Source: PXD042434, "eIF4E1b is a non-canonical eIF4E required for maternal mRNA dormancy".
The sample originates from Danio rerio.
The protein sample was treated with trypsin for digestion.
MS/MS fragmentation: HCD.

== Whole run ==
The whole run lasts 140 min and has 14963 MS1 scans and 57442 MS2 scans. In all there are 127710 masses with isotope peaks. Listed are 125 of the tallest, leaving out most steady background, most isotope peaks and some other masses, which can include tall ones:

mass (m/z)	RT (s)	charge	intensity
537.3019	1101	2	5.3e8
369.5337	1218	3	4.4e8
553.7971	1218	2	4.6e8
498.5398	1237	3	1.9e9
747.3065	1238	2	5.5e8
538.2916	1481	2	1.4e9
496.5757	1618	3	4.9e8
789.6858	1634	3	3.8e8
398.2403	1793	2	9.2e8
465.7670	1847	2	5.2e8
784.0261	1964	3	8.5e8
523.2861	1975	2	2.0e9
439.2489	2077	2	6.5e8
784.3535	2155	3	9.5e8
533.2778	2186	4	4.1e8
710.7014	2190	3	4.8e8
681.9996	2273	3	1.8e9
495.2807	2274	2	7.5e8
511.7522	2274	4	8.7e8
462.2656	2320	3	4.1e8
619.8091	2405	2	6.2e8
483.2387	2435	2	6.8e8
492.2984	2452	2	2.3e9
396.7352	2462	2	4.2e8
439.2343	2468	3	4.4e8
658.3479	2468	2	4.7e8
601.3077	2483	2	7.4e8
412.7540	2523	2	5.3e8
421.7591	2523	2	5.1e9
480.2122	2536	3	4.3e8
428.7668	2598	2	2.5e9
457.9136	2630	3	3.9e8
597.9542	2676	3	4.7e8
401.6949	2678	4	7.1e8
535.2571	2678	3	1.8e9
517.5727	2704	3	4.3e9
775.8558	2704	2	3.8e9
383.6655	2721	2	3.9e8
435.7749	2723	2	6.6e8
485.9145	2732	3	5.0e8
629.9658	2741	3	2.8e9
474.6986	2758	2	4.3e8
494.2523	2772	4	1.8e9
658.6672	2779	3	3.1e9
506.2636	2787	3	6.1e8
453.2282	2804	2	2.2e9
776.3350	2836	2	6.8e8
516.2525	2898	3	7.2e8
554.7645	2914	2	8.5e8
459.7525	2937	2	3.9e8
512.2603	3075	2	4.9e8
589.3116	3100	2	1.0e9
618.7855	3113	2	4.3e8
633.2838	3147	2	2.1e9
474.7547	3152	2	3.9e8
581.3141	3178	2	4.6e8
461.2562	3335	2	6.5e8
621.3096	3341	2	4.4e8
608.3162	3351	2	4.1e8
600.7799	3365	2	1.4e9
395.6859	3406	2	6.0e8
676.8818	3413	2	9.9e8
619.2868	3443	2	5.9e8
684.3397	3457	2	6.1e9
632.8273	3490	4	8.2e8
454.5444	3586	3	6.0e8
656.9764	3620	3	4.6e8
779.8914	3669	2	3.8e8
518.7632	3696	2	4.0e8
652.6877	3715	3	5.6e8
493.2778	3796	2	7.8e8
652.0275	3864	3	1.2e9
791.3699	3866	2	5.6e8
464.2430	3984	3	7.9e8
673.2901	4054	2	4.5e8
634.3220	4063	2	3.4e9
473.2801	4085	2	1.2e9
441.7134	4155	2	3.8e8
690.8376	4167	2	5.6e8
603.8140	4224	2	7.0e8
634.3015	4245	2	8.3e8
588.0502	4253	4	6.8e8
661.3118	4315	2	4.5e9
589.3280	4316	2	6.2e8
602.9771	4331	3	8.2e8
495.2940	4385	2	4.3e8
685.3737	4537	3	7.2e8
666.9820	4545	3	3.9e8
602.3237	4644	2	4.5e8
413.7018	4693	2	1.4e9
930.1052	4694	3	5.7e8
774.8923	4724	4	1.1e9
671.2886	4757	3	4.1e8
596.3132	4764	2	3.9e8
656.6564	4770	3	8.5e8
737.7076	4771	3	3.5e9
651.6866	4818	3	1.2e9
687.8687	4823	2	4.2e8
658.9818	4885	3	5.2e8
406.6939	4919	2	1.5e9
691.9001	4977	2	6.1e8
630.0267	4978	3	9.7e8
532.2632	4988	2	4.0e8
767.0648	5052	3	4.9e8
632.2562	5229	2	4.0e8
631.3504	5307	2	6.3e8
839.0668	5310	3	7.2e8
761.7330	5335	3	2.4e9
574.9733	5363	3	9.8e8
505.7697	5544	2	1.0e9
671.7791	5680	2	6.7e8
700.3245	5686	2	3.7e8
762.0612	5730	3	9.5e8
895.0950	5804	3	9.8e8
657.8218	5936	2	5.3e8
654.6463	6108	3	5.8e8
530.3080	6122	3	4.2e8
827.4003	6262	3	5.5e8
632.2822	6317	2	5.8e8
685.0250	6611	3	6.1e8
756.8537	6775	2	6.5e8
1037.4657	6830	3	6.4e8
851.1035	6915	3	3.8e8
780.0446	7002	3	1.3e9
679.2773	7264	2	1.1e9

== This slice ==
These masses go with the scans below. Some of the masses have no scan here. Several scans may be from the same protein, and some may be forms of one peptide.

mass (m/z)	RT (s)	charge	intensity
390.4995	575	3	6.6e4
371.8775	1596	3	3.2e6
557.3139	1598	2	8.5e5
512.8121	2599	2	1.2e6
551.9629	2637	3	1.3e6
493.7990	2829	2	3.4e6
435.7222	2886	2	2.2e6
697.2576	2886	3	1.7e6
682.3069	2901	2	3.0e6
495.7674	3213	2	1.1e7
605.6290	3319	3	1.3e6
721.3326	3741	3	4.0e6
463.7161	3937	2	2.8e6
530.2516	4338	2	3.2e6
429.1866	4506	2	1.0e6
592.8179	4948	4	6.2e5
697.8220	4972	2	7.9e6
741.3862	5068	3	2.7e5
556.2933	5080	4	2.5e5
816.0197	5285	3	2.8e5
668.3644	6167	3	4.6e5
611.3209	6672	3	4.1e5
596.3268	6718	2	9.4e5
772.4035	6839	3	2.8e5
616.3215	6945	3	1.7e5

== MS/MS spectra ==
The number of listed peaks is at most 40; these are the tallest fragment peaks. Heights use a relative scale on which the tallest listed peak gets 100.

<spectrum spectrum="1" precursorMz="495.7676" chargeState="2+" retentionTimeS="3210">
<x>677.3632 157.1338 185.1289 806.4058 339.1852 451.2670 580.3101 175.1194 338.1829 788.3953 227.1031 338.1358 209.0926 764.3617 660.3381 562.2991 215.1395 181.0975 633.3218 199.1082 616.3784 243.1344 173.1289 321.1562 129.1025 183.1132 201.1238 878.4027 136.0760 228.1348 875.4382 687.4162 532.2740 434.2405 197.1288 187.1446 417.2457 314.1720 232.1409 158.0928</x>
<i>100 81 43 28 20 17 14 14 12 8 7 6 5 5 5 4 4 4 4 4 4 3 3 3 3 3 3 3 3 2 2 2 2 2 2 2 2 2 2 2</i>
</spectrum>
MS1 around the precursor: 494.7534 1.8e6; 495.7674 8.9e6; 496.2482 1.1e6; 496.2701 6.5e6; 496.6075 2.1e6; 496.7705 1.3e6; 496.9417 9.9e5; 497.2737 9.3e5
ID: ALEPELYR, 99%
Fragment assignments:
- imm. Y, 136.0760
- a2, 157.1338
- y1-NH3, 158.0928
- y1, 175.1194
- b2, 185.1289
- int EP-CO, 199.1082
- int EP-H2O, 209.0926
- int LE-CO, 215.1395
- int EP, 227.1031
- int LE, 243.1344
- b3, 314.1720
- y2-NH3, 321.1562
- y2, 338.1829
- y5++, 339.1852
- y3-NH3, 434.2405
- y3, 451.2670
- y4-H2O, 562.2991
- y4, 580.3101
- y5-NH3, 660.3381
- y5, 677.3632
- y6-H2O, 788.3953
- y6, 806.4058

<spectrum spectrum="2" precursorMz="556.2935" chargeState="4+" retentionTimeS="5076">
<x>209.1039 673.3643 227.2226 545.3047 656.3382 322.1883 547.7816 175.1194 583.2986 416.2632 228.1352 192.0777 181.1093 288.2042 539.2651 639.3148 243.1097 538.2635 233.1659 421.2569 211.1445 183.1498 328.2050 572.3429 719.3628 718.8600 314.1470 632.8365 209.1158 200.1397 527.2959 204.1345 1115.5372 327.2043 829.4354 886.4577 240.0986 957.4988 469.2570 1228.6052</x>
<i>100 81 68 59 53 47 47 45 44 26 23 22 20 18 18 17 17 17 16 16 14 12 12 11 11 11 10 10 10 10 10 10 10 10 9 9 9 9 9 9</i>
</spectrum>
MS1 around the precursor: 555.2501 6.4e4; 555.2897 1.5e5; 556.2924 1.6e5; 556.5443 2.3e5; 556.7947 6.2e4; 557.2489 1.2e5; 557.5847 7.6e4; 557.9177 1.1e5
ID: AHIVFNFHQAVDGIQEQLR, 99%
Fragment assignments:
- y1, 175.1194
- a2, 181.1093
- b2, 209.1039
- y2, 288.2042
- b3, 322.1883
- y3, 416.2632
- b4, 421.2569
- y4-H2O, 527.2959
- b9-NH3++, 539.2651
- y4, 545.3047
- b9++, 547.7816
- b10++, 583.2986
- b11++, 632.8365
- y5-NH3, 656.3382
- y5, 673.3643
- b13++, 718.8600
- b13++ iso1, 719.3628
- b7, 829.4354

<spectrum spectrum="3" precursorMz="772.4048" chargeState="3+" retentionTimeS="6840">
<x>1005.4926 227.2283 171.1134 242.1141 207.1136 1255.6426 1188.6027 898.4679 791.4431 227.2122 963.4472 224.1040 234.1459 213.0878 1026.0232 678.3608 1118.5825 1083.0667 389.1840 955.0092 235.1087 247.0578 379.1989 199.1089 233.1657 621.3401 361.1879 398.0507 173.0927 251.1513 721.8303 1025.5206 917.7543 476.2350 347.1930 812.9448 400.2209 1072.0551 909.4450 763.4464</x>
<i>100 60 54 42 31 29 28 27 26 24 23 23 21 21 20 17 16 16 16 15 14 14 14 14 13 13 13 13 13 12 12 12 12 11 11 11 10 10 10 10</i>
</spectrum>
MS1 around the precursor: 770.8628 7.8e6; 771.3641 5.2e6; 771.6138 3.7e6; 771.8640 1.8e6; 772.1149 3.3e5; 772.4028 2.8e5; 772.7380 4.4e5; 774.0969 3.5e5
ID: ATSFIGN(deam)GVVIHLPGLFDEAEK, 60%
Fragment assignments:
- b2, 173.0927
- b3-H2O, 242.1141
- y3, 347.1930
- b4-H2O, 389.1840
- y4, 476.2350
- y17++, 898.4679
- y18++, 955.0092
- y9, 1005.4926
- y20++, 1072.0551
- y10, 1118.5825
- y11, 1255.6426

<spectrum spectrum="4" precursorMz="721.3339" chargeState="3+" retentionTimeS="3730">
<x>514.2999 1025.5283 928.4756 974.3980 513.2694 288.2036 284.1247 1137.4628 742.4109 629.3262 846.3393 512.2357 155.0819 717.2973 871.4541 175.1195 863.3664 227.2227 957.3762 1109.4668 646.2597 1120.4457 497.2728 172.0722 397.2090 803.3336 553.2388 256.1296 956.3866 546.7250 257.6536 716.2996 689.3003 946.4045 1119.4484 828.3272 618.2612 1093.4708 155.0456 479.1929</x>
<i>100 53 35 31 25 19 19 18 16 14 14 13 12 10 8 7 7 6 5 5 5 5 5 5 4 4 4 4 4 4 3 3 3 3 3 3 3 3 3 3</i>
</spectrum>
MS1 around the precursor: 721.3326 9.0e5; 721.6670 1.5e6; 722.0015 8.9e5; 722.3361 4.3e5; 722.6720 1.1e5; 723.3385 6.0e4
ID: GNSYSHAEQYPGELDPELR, 99%
Fragment assignments:
- b2-NH3, 155.0456
- int PG, 155.0819
- b2, 172.0722
- y1, 175.1195
- y4++, 257.6536
- int PGE, 284.1247
- y2, 288.2036
- int PGEL, 397.2090
- b9-NH3++, 479.1929
- y4-NH3, 497.2728
- int PGELD, 512.2357
- y9++, 513.2694
- y4, 514.2999
- a6, 618.2612
- y5, 629.3262
- b6, 646.2597
- a7, 689.3003
- b7, 717.2973
- y6, 742.4109
- b8-H2O, 828.3272
- b8, 846.3393
- y7, 871.4541
- y8, 928.4756
- a9, 946.4045
- b9-H2O, 956.3866
- b9-NH3, 957.3762
- b9, 974.3980
- y9, 1025.5283
- a10, 1109.4668
- b10-H2O, 1119.4484
- b10-NH3, 1120.4457
- b10, 1137.4628

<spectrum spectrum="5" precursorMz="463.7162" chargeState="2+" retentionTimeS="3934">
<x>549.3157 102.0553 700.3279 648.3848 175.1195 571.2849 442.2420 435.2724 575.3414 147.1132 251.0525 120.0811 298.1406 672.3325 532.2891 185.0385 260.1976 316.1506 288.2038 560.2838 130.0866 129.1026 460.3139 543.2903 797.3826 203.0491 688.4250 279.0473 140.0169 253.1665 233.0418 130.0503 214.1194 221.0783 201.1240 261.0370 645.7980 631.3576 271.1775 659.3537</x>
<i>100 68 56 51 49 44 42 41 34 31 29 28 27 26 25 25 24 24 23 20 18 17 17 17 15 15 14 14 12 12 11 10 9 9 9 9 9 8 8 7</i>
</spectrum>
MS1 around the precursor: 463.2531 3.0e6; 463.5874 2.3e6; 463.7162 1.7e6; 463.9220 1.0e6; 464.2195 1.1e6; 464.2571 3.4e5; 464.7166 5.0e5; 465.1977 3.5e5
ID: EC[+45.9877]VNFIR, 90%
Fragment assignments:
- a1, 102.0553
- imm. F, 120.0811
- y1, 175.1195
- int VN, 214.1194
- a2, 251.0525
- b2-H2O, 261.0370
- y2-NH3, 271.1775
- b2, 279.0473
- y2, 288.2038
- y3, 435.2724
- y4-NH3, 532.2891
- y4, 549.3157
- y5-NH3, 631.3576
- y5, 648.3848
- y6, 797.3826

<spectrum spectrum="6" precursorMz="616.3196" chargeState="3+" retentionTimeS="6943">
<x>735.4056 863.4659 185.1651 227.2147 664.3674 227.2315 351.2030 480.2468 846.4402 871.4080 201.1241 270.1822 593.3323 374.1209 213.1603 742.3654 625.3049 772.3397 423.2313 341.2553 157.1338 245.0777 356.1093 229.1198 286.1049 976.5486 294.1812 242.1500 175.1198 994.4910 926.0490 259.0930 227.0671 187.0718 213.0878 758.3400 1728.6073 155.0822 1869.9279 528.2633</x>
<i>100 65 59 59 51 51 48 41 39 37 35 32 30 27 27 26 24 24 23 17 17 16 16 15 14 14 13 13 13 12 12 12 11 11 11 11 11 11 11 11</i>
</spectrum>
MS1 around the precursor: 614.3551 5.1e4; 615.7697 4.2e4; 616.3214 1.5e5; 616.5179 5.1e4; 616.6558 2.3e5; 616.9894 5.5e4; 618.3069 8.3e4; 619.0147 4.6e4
ID: VLGVEEDEIQAALEGFK, 99%
Fragment assignments:
- a2, 185.1651
- int EG, 187.0718
- int VE-CO, 201.1241
- b2, 213.1603
- int ED-H2O, 227.0671
- int VE, 229.1198
- int IQ, 242.1500
- int ED, 245.0777
- int EE, 259.0930
- b3, 270.1822
- y2, 294.1812
- y3, 351.2030
- int EED-H2O, 356.1093
- int EED, 374.1209
- y8-H2O++, 423.2313
- y4, 480.2468
- y5, 593.3323
- y6, 664.3674
- y7, 735.4056
- b7, 742.3654
- y8-NH3, 846.4402
- y8, 863.4659
- b8, 871.4080
- y9, 976.5486

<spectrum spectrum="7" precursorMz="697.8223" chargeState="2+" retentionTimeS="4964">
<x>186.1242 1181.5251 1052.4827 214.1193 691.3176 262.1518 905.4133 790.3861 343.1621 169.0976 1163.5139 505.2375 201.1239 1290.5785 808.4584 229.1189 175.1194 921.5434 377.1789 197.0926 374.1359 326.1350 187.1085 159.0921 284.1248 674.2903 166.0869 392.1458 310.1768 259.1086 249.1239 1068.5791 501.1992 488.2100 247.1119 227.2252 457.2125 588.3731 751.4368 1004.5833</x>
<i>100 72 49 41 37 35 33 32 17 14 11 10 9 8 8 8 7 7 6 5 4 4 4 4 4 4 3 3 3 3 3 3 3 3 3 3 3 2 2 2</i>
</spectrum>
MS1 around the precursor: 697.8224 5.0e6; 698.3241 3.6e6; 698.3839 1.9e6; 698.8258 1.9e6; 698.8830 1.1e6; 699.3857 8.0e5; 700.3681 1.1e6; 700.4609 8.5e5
ID: NVEFDVWQDSR, 99%
Fragment assignments:
- imm. W, 159.0921
- y1, 175.1194
- a2, 186.1242
- b2-NH3, 197.0926
- b2, 214.1193
- y2, 262.1518
- b3-NH3, 326.1350
- b3, 343.1621
- int EFD-H2O, 374.1359
- y3, 377.1789
- int EFD, 392.1458
- y4-NH3, 488.2100
- y4, 505.2375
- y5-NH3, 674.2903
- y5, 691.3176
- y6, 790.3861
- y7, 905.4133
- y8, 1052.4827
- y9-H2O, 1163.5139
- y9, 1181.5251
Probable second peptide in the scan: EVVM(ox)LGYGSLIAK (2+, m/z 698.38): b2 229.1189, y6 588.3731, y7 751.4368, y8 808.4584, y9 921.5434, y10 1068.5791

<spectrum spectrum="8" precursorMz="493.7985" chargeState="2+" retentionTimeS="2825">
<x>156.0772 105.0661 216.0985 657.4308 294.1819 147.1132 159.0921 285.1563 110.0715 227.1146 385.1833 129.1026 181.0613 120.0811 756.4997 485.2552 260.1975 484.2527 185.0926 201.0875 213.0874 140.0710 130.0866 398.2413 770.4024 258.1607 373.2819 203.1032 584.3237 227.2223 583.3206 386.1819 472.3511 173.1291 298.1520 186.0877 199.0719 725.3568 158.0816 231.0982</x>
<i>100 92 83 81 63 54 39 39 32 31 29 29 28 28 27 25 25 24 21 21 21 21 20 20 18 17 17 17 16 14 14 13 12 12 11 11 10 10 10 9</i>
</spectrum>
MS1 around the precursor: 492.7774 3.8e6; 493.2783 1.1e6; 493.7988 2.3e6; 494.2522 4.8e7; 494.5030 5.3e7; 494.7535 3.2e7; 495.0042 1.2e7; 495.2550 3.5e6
ID: ETVGQVIIK, 98%
Fragment assignments:
- y1-H2O, 129.1026
- y1-NH3, 130.0866
- y1, 147.1132
- a2, 203.1032
- b2-H2O, 213.0874
- b2, 231.0982
- y2, 260.1975
- int VGQ, 285.1563
- y3, 373.2819
- int GQVI, 398.2413
- y4, 472.3511
- y6, 657.4308
- y7, 756.4997

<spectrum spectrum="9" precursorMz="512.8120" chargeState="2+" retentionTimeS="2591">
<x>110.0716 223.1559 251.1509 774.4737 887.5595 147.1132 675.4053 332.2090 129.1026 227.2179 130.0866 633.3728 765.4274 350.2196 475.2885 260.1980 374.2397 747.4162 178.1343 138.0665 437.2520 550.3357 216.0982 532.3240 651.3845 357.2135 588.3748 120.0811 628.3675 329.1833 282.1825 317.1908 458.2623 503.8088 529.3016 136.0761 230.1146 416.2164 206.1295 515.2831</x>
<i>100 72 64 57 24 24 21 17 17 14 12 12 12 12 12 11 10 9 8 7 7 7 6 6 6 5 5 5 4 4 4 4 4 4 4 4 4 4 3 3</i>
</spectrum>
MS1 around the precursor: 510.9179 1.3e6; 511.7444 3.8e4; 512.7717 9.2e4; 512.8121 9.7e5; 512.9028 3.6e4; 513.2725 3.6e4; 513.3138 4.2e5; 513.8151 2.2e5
ID: HLVSLTNLK, 99%
Fragment assignments:
- imm. H, 110.0716
- y1-H2O, 129.1026
- y1-NH3, 130.0866
- y1, 147.1132
- int TN, 216.0982
- a2, 223.1559
- b2, 251.1509
- y2, 260.1980
- b6-H2O++, 317.1908
- int LTN, 329.1833
- b3-H2O, 332.2090
- b3, 350.2196
- y3-NH3, 357.2135
- y3, 374.2397
- int SLTN, 416.2164
- b4, 437.2520
- y4-NH3, 458.2623
- y4, 475.2885
- parent-H2O++, 503.8088
- b5-H2O, 532.3240
- b5, 550.3357
- y5, 588.3748
- b6-H2O, 633.3728
- b6, 651.3845
- y6, 675.4053
- b7-H2O, 747.4162
- b7, 765.4274
- y7, 774.4737
- y8, 887.5595

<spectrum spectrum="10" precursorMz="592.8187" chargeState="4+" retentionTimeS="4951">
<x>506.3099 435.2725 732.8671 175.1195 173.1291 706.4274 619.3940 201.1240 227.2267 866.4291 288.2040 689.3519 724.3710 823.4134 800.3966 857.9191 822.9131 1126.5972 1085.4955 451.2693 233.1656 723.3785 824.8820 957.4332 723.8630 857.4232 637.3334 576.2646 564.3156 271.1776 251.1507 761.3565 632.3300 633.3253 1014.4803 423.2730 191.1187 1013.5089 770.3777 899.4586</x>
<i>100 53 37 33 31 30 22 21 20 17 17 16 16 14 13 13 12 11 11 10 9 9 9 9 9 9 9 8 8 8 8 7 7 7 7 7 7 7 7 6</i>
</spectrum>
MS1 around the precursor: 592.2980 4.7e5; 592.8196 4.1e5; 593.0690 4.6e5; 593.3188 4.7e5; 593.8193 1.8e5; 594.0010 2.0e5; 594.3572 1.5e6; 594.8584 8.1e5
ID: SLLHGEYVNLHNSPTSLAFLR, 99%
Fragment assignments:
- a2, 173.1291
- y1, 175.1195
- b2, 201.1240
- int LH, 251.1507
- y2-NH3, 271.1776
- y2, 288.2040
- a4, 423.2730
- y3, 435.2725
- b4, 451.2693
- y4, 506.3099
- y5, 619.3940
- b11++, 632.3300
- b6, 637.3334
- b12++, 689.3519
- y6, 706.4274
- y19+++, 723.3785
- b13-H2O++, 723.8630
- b13++, 732.8671
- b7, 800.3966
- b15-H2O++, 822.9131
- b15-H2O++ iso1, 823.4134
- b16-H2O++, 866.4291
- b8, 899.4586
- b9, 1013.5089
- b10, 1126.5972

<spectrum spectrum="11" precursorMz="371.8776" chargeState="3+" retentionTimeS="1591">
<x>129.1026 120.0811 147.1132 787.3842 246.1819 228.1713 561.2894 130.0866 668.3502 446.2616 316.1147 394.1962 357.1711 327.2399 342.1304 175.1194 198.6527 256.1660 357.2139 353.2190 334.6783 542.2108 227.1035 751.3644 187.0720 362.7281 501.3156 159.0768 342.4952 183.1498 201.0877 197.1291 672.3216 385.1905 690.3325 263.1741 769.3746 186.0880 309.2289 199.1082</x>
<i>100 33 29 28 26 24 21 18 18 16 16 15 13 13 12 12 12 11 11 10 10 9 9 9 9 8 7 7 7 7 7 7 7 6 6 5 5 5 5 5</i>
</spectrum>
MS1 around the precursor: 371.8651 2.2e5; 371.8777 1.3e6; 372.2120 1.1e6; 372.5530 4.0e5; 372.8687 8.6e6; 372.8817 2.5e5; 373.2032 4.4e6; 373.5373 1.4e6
ID: VKVPEDAEVK, 99%
Fragment assignments:
- y1-H2O, 129.1026
- y1-NH3, 130.0866
- y1, 147.1132
- int DA-CO, 159.0768
- int DA, 187.0720
- int VP, 197.1291
- int PE-CO, 199.1082
- int AE, 201.0877
- int PE, 227.1035
- b2, 228.1713
- y2, 246.1819
- b3-H2O, 309.2289
- int EDA, 316.1147
- b3, 327.2399
- int PED, 342.1304
- y3-H2O, 357.2139
- y7-H2O++, 385.1905
- y7++, 394.1962
- y4, 446.2616
- int PEDAE, 542.2108
- y5, 561.2894
- y6-H2O, 672.3216
- y6, 690.3325
- y7-H2O, 769.3746
- y7, 787.3842

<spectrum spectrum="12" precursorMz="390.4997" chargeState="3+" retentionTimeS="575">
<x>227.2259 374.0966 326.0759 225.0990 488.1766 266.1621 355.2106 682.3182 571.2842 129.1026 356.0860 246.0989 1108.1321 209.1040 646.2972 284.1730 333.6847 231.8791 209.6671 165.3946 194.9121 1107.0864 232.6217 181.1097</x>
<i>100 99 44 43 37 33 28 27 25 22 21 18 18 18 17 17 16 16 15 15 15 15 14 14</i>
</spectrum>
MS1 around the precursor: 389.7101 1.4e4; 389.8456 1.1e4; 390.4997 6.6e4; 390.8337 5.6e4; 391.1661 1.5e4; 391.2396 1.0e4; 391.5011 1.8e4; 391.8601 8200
ID: HSC[+45.9877]PQTDAHK, 90%
Fragment assignments:
- y1-H2O, 129.1026
- b2, 225.0990
- y2-H2O, 266.1621
- y2, 284.1730
- y3, 355.2106
- b3-H2O, 356.0860
- b3, 374.0966
- y5, 571.2842
- y6-NH3, 682.3182

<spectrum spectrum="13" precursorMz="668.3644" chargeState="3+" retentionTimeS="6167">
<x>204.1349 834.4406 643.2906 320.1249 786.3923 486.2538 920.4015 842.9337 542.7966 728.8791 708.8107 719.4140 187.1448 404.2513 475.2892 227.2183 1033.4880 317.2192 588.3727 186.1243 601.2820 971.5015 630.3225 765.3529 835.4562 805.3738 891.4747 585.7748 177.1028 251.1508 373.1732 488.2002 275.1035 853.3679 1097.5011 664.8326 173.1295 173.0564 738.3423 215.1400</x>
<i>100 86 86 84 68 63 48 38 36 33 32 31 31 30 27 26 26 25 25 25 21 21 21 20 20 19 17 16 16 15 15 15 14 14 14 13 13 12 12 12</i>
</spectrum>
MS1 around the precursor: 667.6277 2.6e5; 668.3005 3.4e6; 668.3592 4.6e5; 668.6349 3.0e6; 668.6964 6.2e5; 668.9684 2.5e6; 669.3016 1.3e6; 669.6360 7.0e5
ID: unassigned

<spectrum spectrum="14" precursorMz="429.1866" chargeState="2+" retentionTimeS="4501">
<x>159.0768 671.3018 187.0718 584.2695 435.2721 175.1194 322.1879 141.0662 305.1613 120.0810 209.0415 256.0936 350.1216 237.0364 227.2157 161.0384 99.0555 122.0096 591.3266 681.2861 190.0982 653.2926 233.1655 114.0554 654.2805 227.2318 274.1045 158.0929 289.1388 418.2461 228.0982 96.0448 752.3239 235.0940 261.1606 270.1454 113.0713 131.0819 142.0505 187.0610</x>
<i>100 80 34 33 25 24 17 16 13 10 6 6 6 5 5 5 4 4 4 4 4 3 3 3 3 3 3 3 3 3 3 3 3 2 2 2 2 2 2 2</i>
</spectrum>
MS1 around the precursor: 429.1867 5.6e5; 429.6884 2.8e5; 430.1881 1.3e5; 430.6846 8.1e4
ID: DASC[+45.9877]LFR, 90%
Fragment assignments:
- imm. F, 120.0810
- y1-NH3, 158.0929
- a2, 159.0768
- y1, 175.1194
- b2, 187.0718
- int SC[+45.9877]-CO, 209.0415
- int LF-CO, 233.1655
- int SC[+45.9877], 237.0364
- b3-H2O, 256.0936
- int LF, 261.1606
- b3, 274.1045
- y2-NH3, 305.1613
- y2, 322.1879
- int SC[+45.9877]L, 350.1216
- y3-NH3, 418.2461
- y3, 435.2721
- y4, 584.2695
- y5-H2O, 653.2926
- y5-NH3, 654.2805
- y5, 671.3018

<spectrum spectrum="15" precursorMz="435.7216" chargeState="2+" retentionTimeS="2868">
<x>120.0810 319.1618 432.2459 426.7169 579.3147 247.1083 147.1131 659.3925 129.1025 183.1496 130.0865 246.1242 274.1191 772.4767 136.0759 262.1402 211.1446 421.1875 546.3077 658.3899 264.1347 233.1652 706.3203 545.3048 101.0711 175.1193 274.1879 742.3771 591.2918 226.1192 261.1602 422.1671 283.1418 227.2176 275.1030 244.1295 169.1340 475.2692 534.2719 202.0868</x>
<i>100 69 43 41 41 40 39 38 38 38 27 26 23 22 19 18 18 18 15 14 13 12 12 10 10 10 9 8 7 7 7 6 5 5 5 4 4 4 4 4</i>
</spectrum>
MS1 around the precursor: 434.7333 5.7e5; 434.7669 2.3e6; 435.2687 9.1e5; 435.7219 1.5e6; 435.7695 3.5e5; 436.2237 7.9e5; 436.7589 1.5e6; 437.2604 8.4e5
ID: QYFLGDK, 99%
Fragment assignments:
- a1, 101.0711
- imm. F, 120.0810
- y1-H2O, 129.1025
- y1-NH3, 130.0865
- imm. Y, 136.0759
- y1, 147.1131
- int FL-CO, 233.1652
- y2-H2O, 244.1295
- int FL, 261.1602
- y2, 262.1402
- a2, 264.1347
- b2-H2O, 274.1191
- b2-NH3, 275.1030
- y3, 319.1618
- b3-H2O, 421.1875
- b3-NH3, 422.1671
- parent-H2O++, 426.7169
- y4, 432.2459
- b4-H2O, 534.2719
- y5, 579.3147
- b5-H2O, 591.2918
- b6-H2O, 706.3203
- y6, 742.3771

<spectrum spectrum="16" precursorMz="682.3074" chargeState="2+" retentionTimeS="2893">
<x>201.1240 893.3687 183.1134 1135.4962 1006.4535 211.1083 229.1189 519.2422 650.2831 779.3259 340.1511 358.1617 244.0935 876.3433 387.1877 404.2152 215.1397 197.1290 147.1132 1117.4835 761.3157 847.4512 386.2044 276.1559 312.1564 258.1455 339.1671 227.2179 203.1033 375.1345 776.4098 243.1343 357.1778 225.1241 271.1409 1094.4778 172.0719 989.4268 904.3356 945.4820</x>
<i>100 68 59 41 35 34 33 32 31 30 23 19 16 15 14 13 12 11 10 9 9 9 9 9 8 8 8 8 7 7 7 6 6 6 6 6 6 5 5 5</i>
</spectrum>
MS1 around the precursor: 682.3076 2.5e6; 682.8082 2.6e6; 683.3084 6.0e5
ID: EVELNEMDQEK, 99%
Fragment assignments:
- y1, 147.1132
- a2, 201.1240
- b2-H2O, 211.1083
- int EL-CO, 215.1397
- int EL-H2O, 225.1241
- b2, 229.1189
- int EL, 243.1343
- int NE, 244.0935
- y2-H2O, 258.1455
- y2, 276.1559
- int ELN-H2O, 339.1671
- b3-H2O, 340.1511
- int ELN, 357.1778
- b3, 358.1617
- int NEM, 375.1345
- y3-H2O, 386.2044
- y3-NH3, 387.1877
- y3, 404.2152
- y4, 519.2422
- y5, 650.2831
- y6-H2O, 761.3157
- y6, 779.3259
- y7-NH3, 876.3433
- y7, 893.3687
- y8-NH3, 989.4268
- y8, 1006.4535
- y9-H2O, 1117.4835
- y9, 1135.4962

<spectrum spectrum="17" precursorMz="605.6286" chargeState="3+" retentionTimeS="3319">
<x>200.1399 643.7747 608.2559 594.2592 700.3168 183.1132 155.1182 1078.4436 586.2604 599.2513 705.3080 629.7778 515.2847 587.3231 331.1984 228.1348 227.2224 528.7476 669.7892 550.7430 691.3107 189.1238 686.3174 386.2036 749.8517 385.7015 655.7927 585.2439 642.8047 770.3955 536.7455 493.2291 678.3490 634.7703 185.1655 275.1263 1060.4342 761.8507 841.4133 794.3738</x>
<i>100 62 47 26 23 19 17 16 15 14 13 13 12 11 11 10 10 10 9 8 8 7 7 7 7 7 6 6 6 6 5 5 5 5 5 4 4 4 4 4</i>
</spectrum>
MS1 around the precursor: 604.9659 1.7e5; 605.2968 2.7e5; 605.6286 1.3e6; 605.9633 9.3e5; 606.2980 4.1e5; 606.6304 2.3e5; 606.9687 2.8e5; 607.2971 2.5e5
ID: HHLIGPDMAYYPSPSK at M+2, 80%
Fragment assignments:
- b2, 275.1263
- y3, 331.1984
- b7++, 385.7015
- b7++ iso1, 386.2036
- y5, 515.2847
- y6, 678.3490
- b7, 770.3955
- y7, 841.4133

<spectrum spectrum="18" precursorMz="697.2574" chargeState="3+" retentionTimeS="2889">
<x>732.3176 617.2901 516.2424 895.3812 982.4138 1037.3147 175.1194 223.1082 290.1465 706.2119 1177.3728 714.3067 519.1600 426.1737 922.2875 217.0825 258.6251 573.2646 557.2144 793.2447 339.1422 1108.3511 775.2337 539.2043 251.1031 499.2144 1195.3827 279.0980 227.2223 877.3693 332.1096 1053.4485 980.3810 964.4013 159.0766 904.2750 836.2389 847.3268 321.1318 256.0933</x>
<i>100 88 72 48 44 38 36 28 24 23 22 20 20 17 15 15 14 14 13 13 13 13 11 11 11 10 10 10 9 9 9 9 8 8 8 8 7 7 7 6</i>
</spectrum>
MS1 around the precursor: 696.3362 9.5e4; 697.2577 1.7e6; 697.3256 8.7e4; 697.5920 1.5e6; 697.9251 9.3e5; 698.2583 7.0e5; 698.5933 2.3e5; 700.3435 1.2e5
ID: NSHSMC[+45.9877]SEDASYDTPEDR, 90%
Fragment assignments:
- int AS, 159.0766
- y1, 175.1194
- int SE, 217.0825
- int SY-CO, 223.1082
- int SY, 251.1031
- y4++, 258.6251
- int YD, 279.0980
- y2, 290.1465
- b3-H2O, 321.1318
- int SED, 332.1096
- b3, 339.1422
- b4, 426.1737
- y4-NH3, 499.2144
- y4, 516.2424
- b9++, 519.1600
- b5-H2O, 539.2043
- b5, 557.2144
- y5, 617.2901
- b6, 706.2119
- y6-H2O, 714.3067
- y6, 732.3176
- b7-H2O, 775.2337
- b7, 793.2447
- y7-H2O, 877.3693
- y7, 895.3812
- b8-H2O, 904.2750
- b8, 922.2875
- y8-H2O, 964.4013
- y8, 982.4138
- b9, 1037.3147
- y9, 1053.4485
- b10, 1108.3511
- b11-H2O, 1177.3728
- b11, 1195.3827

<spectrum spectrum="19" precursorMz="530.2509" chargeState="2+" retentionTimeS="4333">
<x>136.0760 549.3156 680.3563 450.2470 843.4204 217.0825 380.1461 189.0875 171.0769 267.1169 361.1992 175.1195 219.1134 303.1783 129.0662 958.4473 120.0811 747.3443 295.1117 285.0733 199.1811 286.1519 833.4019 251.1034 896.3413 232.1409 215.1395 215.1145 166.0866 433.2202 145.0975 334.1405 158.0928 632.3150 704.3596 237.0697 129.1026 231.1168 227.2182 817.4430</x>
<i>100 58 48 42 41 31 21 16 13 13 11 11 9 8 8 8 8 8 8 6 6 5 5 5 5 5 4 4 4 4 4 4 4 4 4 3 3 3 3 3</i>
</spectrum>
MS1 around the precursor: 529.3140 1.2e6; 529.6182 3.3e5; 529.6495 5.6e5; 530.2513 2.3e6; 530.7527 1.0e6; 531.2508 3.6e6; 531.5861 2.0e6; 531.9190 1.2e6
ID: TDYMVFAGR, 99%
Fragment assignments:
- imm. F, 120.0811
- int AG, 129.0662
- imm. Y, 136.0760
- y1-NH3, 158.0928
- y1, 175.1195
- a2, 189.0875
- y2-NH3, 215.1145
- b2, 217.0825
- int FA, 219.1134
- int MV, 231.1168
- y2, 232.1409
- int YM-CO, 267.1169
- y3-NH3, 286.1519
- int YM, 295.1117
- y3, 303.1783
- b3, 380.1461
- y4-NH3, 433.2202
- y4, 450.2470
- y5, 549.3156
- y6, 680.3563
- y7, 843.4204
- y8, 958.4473

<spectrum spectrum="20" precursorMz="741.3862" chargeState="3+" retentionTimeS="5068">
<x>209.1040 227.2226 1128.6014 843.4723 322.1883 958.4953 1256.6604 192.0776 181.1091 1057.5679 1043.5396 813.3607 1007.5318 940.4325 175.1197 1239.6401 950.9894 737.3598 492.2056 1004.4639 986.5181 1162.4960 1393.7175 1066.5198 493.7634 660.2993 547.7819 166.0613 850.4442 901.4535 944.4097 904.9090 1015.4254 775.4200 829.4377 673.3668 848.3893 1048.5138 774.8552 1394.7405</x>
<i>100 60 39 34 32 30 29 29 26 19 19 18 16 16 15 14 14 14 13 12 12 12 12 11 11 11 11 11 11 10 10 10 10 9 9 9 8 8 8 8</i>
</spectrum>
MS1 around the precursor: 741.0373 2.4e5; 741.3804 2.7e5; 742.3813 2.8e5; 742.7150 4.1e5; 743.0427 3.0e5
Same neutral mass as scan 2, at another charge and at about the same time. Shared peaks include that scan's b2, b3, b7, b9++, y1 and y5.
ID: AHIVFNFHQAVDGIQEQLR, 99%
Fragment assignments:
- y1, 175.1197
- a2, 181.1091
- b2, 209.1040
- b3, 322.1883
- b9++, 547.7819
- y5, 673.3668
- b7, 829.4377
- y7, 843.4723
- y15++, 901.4535
- y16++, 950.9894
- y8, 958.4953
- y17++, 1007.5318
- y9, 1057.5679
- y10, 1128.6014
- y11-NH3, 1239.6401
- y11, 1256.6604
- y12, 1393.7175

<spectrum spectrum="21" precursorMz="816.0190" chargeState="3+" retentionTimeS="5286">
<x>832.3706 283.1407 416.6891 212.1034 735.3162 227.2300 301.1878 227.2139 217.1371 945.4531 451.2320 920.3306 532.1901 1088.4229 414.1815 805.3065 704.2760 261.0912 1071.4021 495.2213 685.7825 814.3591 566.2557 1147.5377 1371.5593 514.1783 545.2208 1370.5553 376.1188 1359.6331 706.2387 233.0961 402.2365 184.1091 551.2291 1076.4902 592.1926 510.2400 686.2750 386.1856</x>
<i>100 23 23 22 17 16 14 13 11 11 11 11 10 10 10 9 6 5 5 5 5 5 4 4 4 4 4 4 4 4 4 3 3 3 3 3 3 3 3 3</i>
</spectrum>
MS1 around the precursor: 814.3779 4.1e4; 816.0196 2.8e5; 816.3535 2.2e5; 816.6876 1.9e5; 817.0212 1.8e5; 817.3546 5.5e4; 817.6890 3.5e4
ID: MEDSENVDPAPNAMLPPSC[+45.9877]TPGK, 90%
Fragment assignments:
- int PN-CO, 184.1091
- int PN, 212.1034
- a2, 233.0961
- b2, 261.0912
- int APN, 283.1407
- y3, 301.1878
- b3, 376.1188
- y4, 402.2365
- int PNAM, 414.1815
- y8++, 416.6891
- int PAPNA, 451.2320
- int PPSC[+45.9877]T, 532.1901
- y5, 551.2291
- b5, 592.1926
- b6, 706.2387
- y7, 735.3162
- b7, 805.3065
- y8-H2O, 814.3591
- y8, 832.3706
- b8, 920.3306
- y9, 945.4531
- b10-NH3, 1071.4021
- y10, 1076.4902
- b10, 1088.4229
- y11, 1147.5377
- b13, 1370.5553
- b13 iso1, 1371.5593

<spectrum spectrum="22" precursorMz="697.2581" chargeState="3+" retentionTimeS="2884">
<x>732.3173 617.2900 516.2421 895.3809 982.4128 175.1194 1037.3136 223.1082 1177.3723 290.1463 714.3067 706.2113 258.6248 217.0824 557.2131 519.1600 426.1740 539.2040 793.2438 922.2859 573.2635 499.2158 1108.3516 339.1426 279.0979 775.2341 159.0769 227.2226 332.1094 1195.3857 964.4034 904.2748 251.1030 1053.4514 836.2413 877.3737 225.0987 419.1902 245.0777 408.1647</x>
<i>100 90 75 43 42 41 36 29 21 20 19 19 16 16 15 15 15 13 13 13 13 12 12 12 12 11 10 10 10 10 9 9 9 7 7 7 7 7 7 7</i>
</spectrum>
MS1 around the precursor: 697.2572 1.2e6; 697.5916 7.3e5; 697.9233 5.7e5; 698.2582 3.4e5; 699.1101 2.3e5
Same precursor as scan 18 and at about the same time. The peaks in common include that scan's y2, y4, y4++, y5, y6, y7, y8 and y9.
ID: NSHSMC[+45.9877]SEDASYDTPEDR, 90%
Fragment assignments:
- int AS, 159.0769
- y1, 175.1194
- int SE, 217.0824
- int SY-CO, 223.1082
- int SH, 225.0987
- int ED, 245.0777
- int SY, 251.1030
- y4++, 258.6248
- int YD, 279.0979
- y2, 290.1463
- int SED, 332.1094
- b3, 339.1426
- b4-H2O, 408.1647
- y3, 419.1902
- b4, 426.1740
- y4-NH3, 499.2158
- y4, 516.2421
- b9++, 519.1600
- b5-H2O, 539.2040
- b5, 557.2131
- y5, 617.2900
- b6, 706.2113
- y6-H2O, 714.3067
- y6, 732.3173
- b7-H2O, 775.2341
- b7, 793.2438
- y7-H2O, 877.3737
- y7, 895.3809
- b8-H2O, 904.2748
- b8, 922.2859
- y8-H2O, 964.4034
- y8, 982.4128
- b9, 1037.3136
- y9, 1053.4514
- b10, 1108.3516
- b11-H2O, 1177.3723
- b11, 1195.3857

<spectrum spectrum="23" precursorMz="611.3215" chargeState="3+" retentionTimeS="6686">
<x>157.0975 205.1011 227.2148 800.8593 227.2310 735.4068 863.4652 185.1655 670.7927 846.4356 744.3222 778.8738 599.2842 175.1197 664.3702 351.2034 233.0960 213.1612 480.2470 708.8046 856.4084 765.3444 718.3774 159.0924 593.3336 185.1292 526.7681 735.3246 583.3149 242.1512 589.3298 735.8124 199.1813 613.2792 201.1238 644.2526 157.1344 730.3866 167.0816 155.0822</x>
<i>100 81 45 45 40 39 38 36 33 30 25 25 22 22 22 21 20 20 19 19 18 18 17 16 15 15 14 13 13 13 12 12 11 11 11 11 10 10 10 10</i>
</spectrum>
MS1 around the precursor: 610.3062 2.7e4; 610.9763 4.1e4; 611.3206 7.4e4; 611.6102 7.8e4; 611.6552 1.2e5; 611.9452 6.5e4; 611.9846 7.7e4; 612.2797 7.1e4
ID: VLGVEDNEIQAALEGFK, 99%
Fragment assignments:
- a2, 185.1655
- b2, 213.1612
- y3, 351.2034
- y4, 480.2470
- y5, 593.3336
- y6, 664.3702
- y7-NH3, 718.3774
- y7, 735.4068
- y8-NH3, 846.4356
- b8, 856.4084
- y8, 863.4652

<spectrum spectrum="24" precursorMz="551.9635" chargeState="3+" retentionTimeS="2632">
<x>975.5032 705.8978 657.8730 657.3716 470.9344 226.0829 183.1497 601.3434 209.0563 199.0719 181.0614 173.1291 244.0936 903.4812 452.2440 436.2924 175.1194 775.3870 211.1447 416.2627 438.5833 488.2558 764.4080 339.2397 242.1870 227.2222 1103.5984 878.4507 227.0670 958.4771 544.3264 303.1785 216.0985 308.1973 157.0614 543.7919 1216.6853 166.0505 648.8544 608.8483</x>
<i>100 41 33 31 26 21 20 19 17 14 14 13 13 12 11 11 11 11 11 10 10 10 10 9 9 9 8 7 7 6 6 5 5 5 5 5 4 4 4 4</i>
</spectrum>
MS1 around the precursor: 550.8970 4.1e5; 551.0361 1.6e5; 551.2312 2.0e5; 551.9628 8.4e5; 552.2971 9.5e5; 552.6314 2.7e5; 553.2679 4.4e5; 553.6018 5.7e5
ID: ENPPLKPNYGQLQR, 99%
Fragment assignments:
- y1, 175.1194
- int PL-CO, 183.1497
- int PL, 211.1447
- a2, 216.0985
- b2-H2O, 226.0829
- b2-NH3, 227.0670
- int LK, 242.1870
- b2, 244.0936
- y2, 303.1785
- int PPL, 308.1973
- int PLK, 339.2397
- y3, 416.2627
- int PPLK, 436.2924
- y11+++, 438.5833
- y12+++, 470.9344
- y8++, 488.2558
- y9-NH3++, 543.7919
- y4, 544.3264
- y5, 601.3434
- y10++, 608.8483
- y11-NH3++, 648.8544
- y11++, 657.3716
- y11++ iso1, 657.8730
- y12++, 705.8978
- y6, 764.4080
- y7, 878.4507
- y8-NH3, 958.4771
- y8, 975.5032
- y9, 1103.5984
- y10, 1216.6853

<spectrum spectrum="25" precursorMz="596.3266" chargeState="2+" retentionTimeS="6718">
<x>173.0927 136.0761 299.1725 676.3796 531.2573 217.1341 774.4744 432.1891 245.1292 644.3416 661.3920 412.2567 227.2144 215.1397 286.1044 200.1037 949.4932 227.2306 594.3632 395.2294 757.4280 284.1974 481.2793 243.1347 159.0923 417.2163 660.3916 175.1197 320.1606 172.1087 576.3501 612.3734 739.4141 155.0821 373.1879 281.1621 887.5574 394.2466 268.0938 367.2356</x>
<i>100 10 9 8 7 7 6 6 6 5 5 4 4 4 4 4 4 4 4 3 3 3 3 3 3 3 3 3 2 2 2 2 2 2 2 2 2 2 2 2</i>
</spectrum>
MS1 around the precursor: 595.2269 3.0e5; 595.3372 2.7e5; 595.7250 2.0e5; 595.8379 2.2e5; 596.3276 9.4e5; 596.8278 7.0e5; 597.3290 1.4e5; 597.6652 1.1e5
ID: QAVLLSYPFPG, 99%
Fragment assignments:
- imm. Y, 136.0761
- y2-H2O, 155.0821
- a2, 172.1087
- y2, 173.0927
- b2, 200.1037
- int PF-CO, 217.1341
- int PF, 245.1292
- b3-H2O, 281.1621
- int AVL, 284.1974
- b3, 299.1725
- y3, 320.1606
- b4-H2O, 394.2466
- b4-NH3, 395.2294
- b4, 412.2567
- y4, 417.2163
- b6-H2O, 594.3632
- b6, 612.3734
- b7-H2O, 757.4280

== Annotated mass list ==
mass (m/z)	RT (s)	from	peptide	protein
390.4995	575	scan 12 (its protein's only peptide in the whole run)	HSC[+45.9877]PQTDAHK	Carnitine O-palmitoyltransferase 1, liver isoform (A0AC58ISI1) (rests on one peptide)
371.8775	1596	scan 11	VKVPEDAEVK	slc3a2a
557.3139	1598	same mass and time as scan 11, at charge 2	VKVPEDAEVK	slc3a2a
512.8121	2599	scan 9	HLVSLTNLK	alg13
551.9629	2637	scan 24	ENPPLKPNYGQLQR	asf1ba
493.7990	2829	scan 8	ETVGQVIIK	alg13
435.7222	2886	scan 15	QYFLGDK	alg13
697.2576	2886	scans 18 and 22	NSHSMC[+45.9877]SEDASYDTPEDR	alg13
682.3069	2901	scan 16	EVELNEMDQEK	slc3a2a
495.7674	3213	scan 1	ALEPELYR	alg13
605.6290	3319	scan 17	HHLIGPDMAYYPSPSK at M+2 (uncertain)	alg13, if the peptide is right
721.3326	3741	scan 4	GNSYSHAEQYPGELDPELR	alg13
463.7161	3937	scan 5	EC[+45.9877]VNFIR	alg13
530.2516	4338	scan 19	TDYMVFAGR	alg13
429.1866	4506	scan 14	DASC[+45.9877]LFR	alg13
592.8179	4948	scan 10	SLLHGEYVNLHNSPTSLAFLR	slc3a2a
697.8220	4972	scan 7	NVEFDVWQDSR	alg13
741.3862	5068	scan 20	AHIVFNFHQAVDGIQEQLR	adssl
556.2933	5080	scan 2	AHIVFNFHQAVDGIQEQLR	adssl
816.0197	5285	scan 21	MEDSENVDPAPNAMLPPSC[+45.9877]TPGK	asf1ba
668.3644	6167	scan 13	unassigned	-
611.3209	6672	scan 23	VLGVEDNEIQAALEGFK	a variant or close relative of alg13
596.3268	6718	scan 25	QAVLLSYPFPG	slc3a2a
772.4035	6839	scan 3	ATSFIGN(deam)GVVIHLPGLFDEAEK (uncertain)	adssl, if the peptide is right
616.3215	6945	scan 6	VLGVEEDEIQAALEGFK	alg13

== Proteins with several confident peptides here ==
- Scans 1, 4, 5, 6, 7, 8, 9, 14, 15, 18, 19, 22 and 23: 12 peptides of Bifunctional UDP-N-acetylglucosamine transferase and deubiquitinase ALG13 isoform X1 (alg13, A0AC58I980) or of its close relatives. Scan 17 may belong here too.
- Scans 10, 11, 16 and 25: 4 peptides of Solute carrier family 3 member 2a (slc3a2a, F1QSI9). These scans cover residues 9-19, 38-47, 395-415 and 475-485 of its 485 residues.
- Scans 21 and 24: 2 peptides of Histone chaperone asf1b-A (asf1ba, Q6NYY4). These scans cover residues 124-137 and 160-182 of its 197 residues.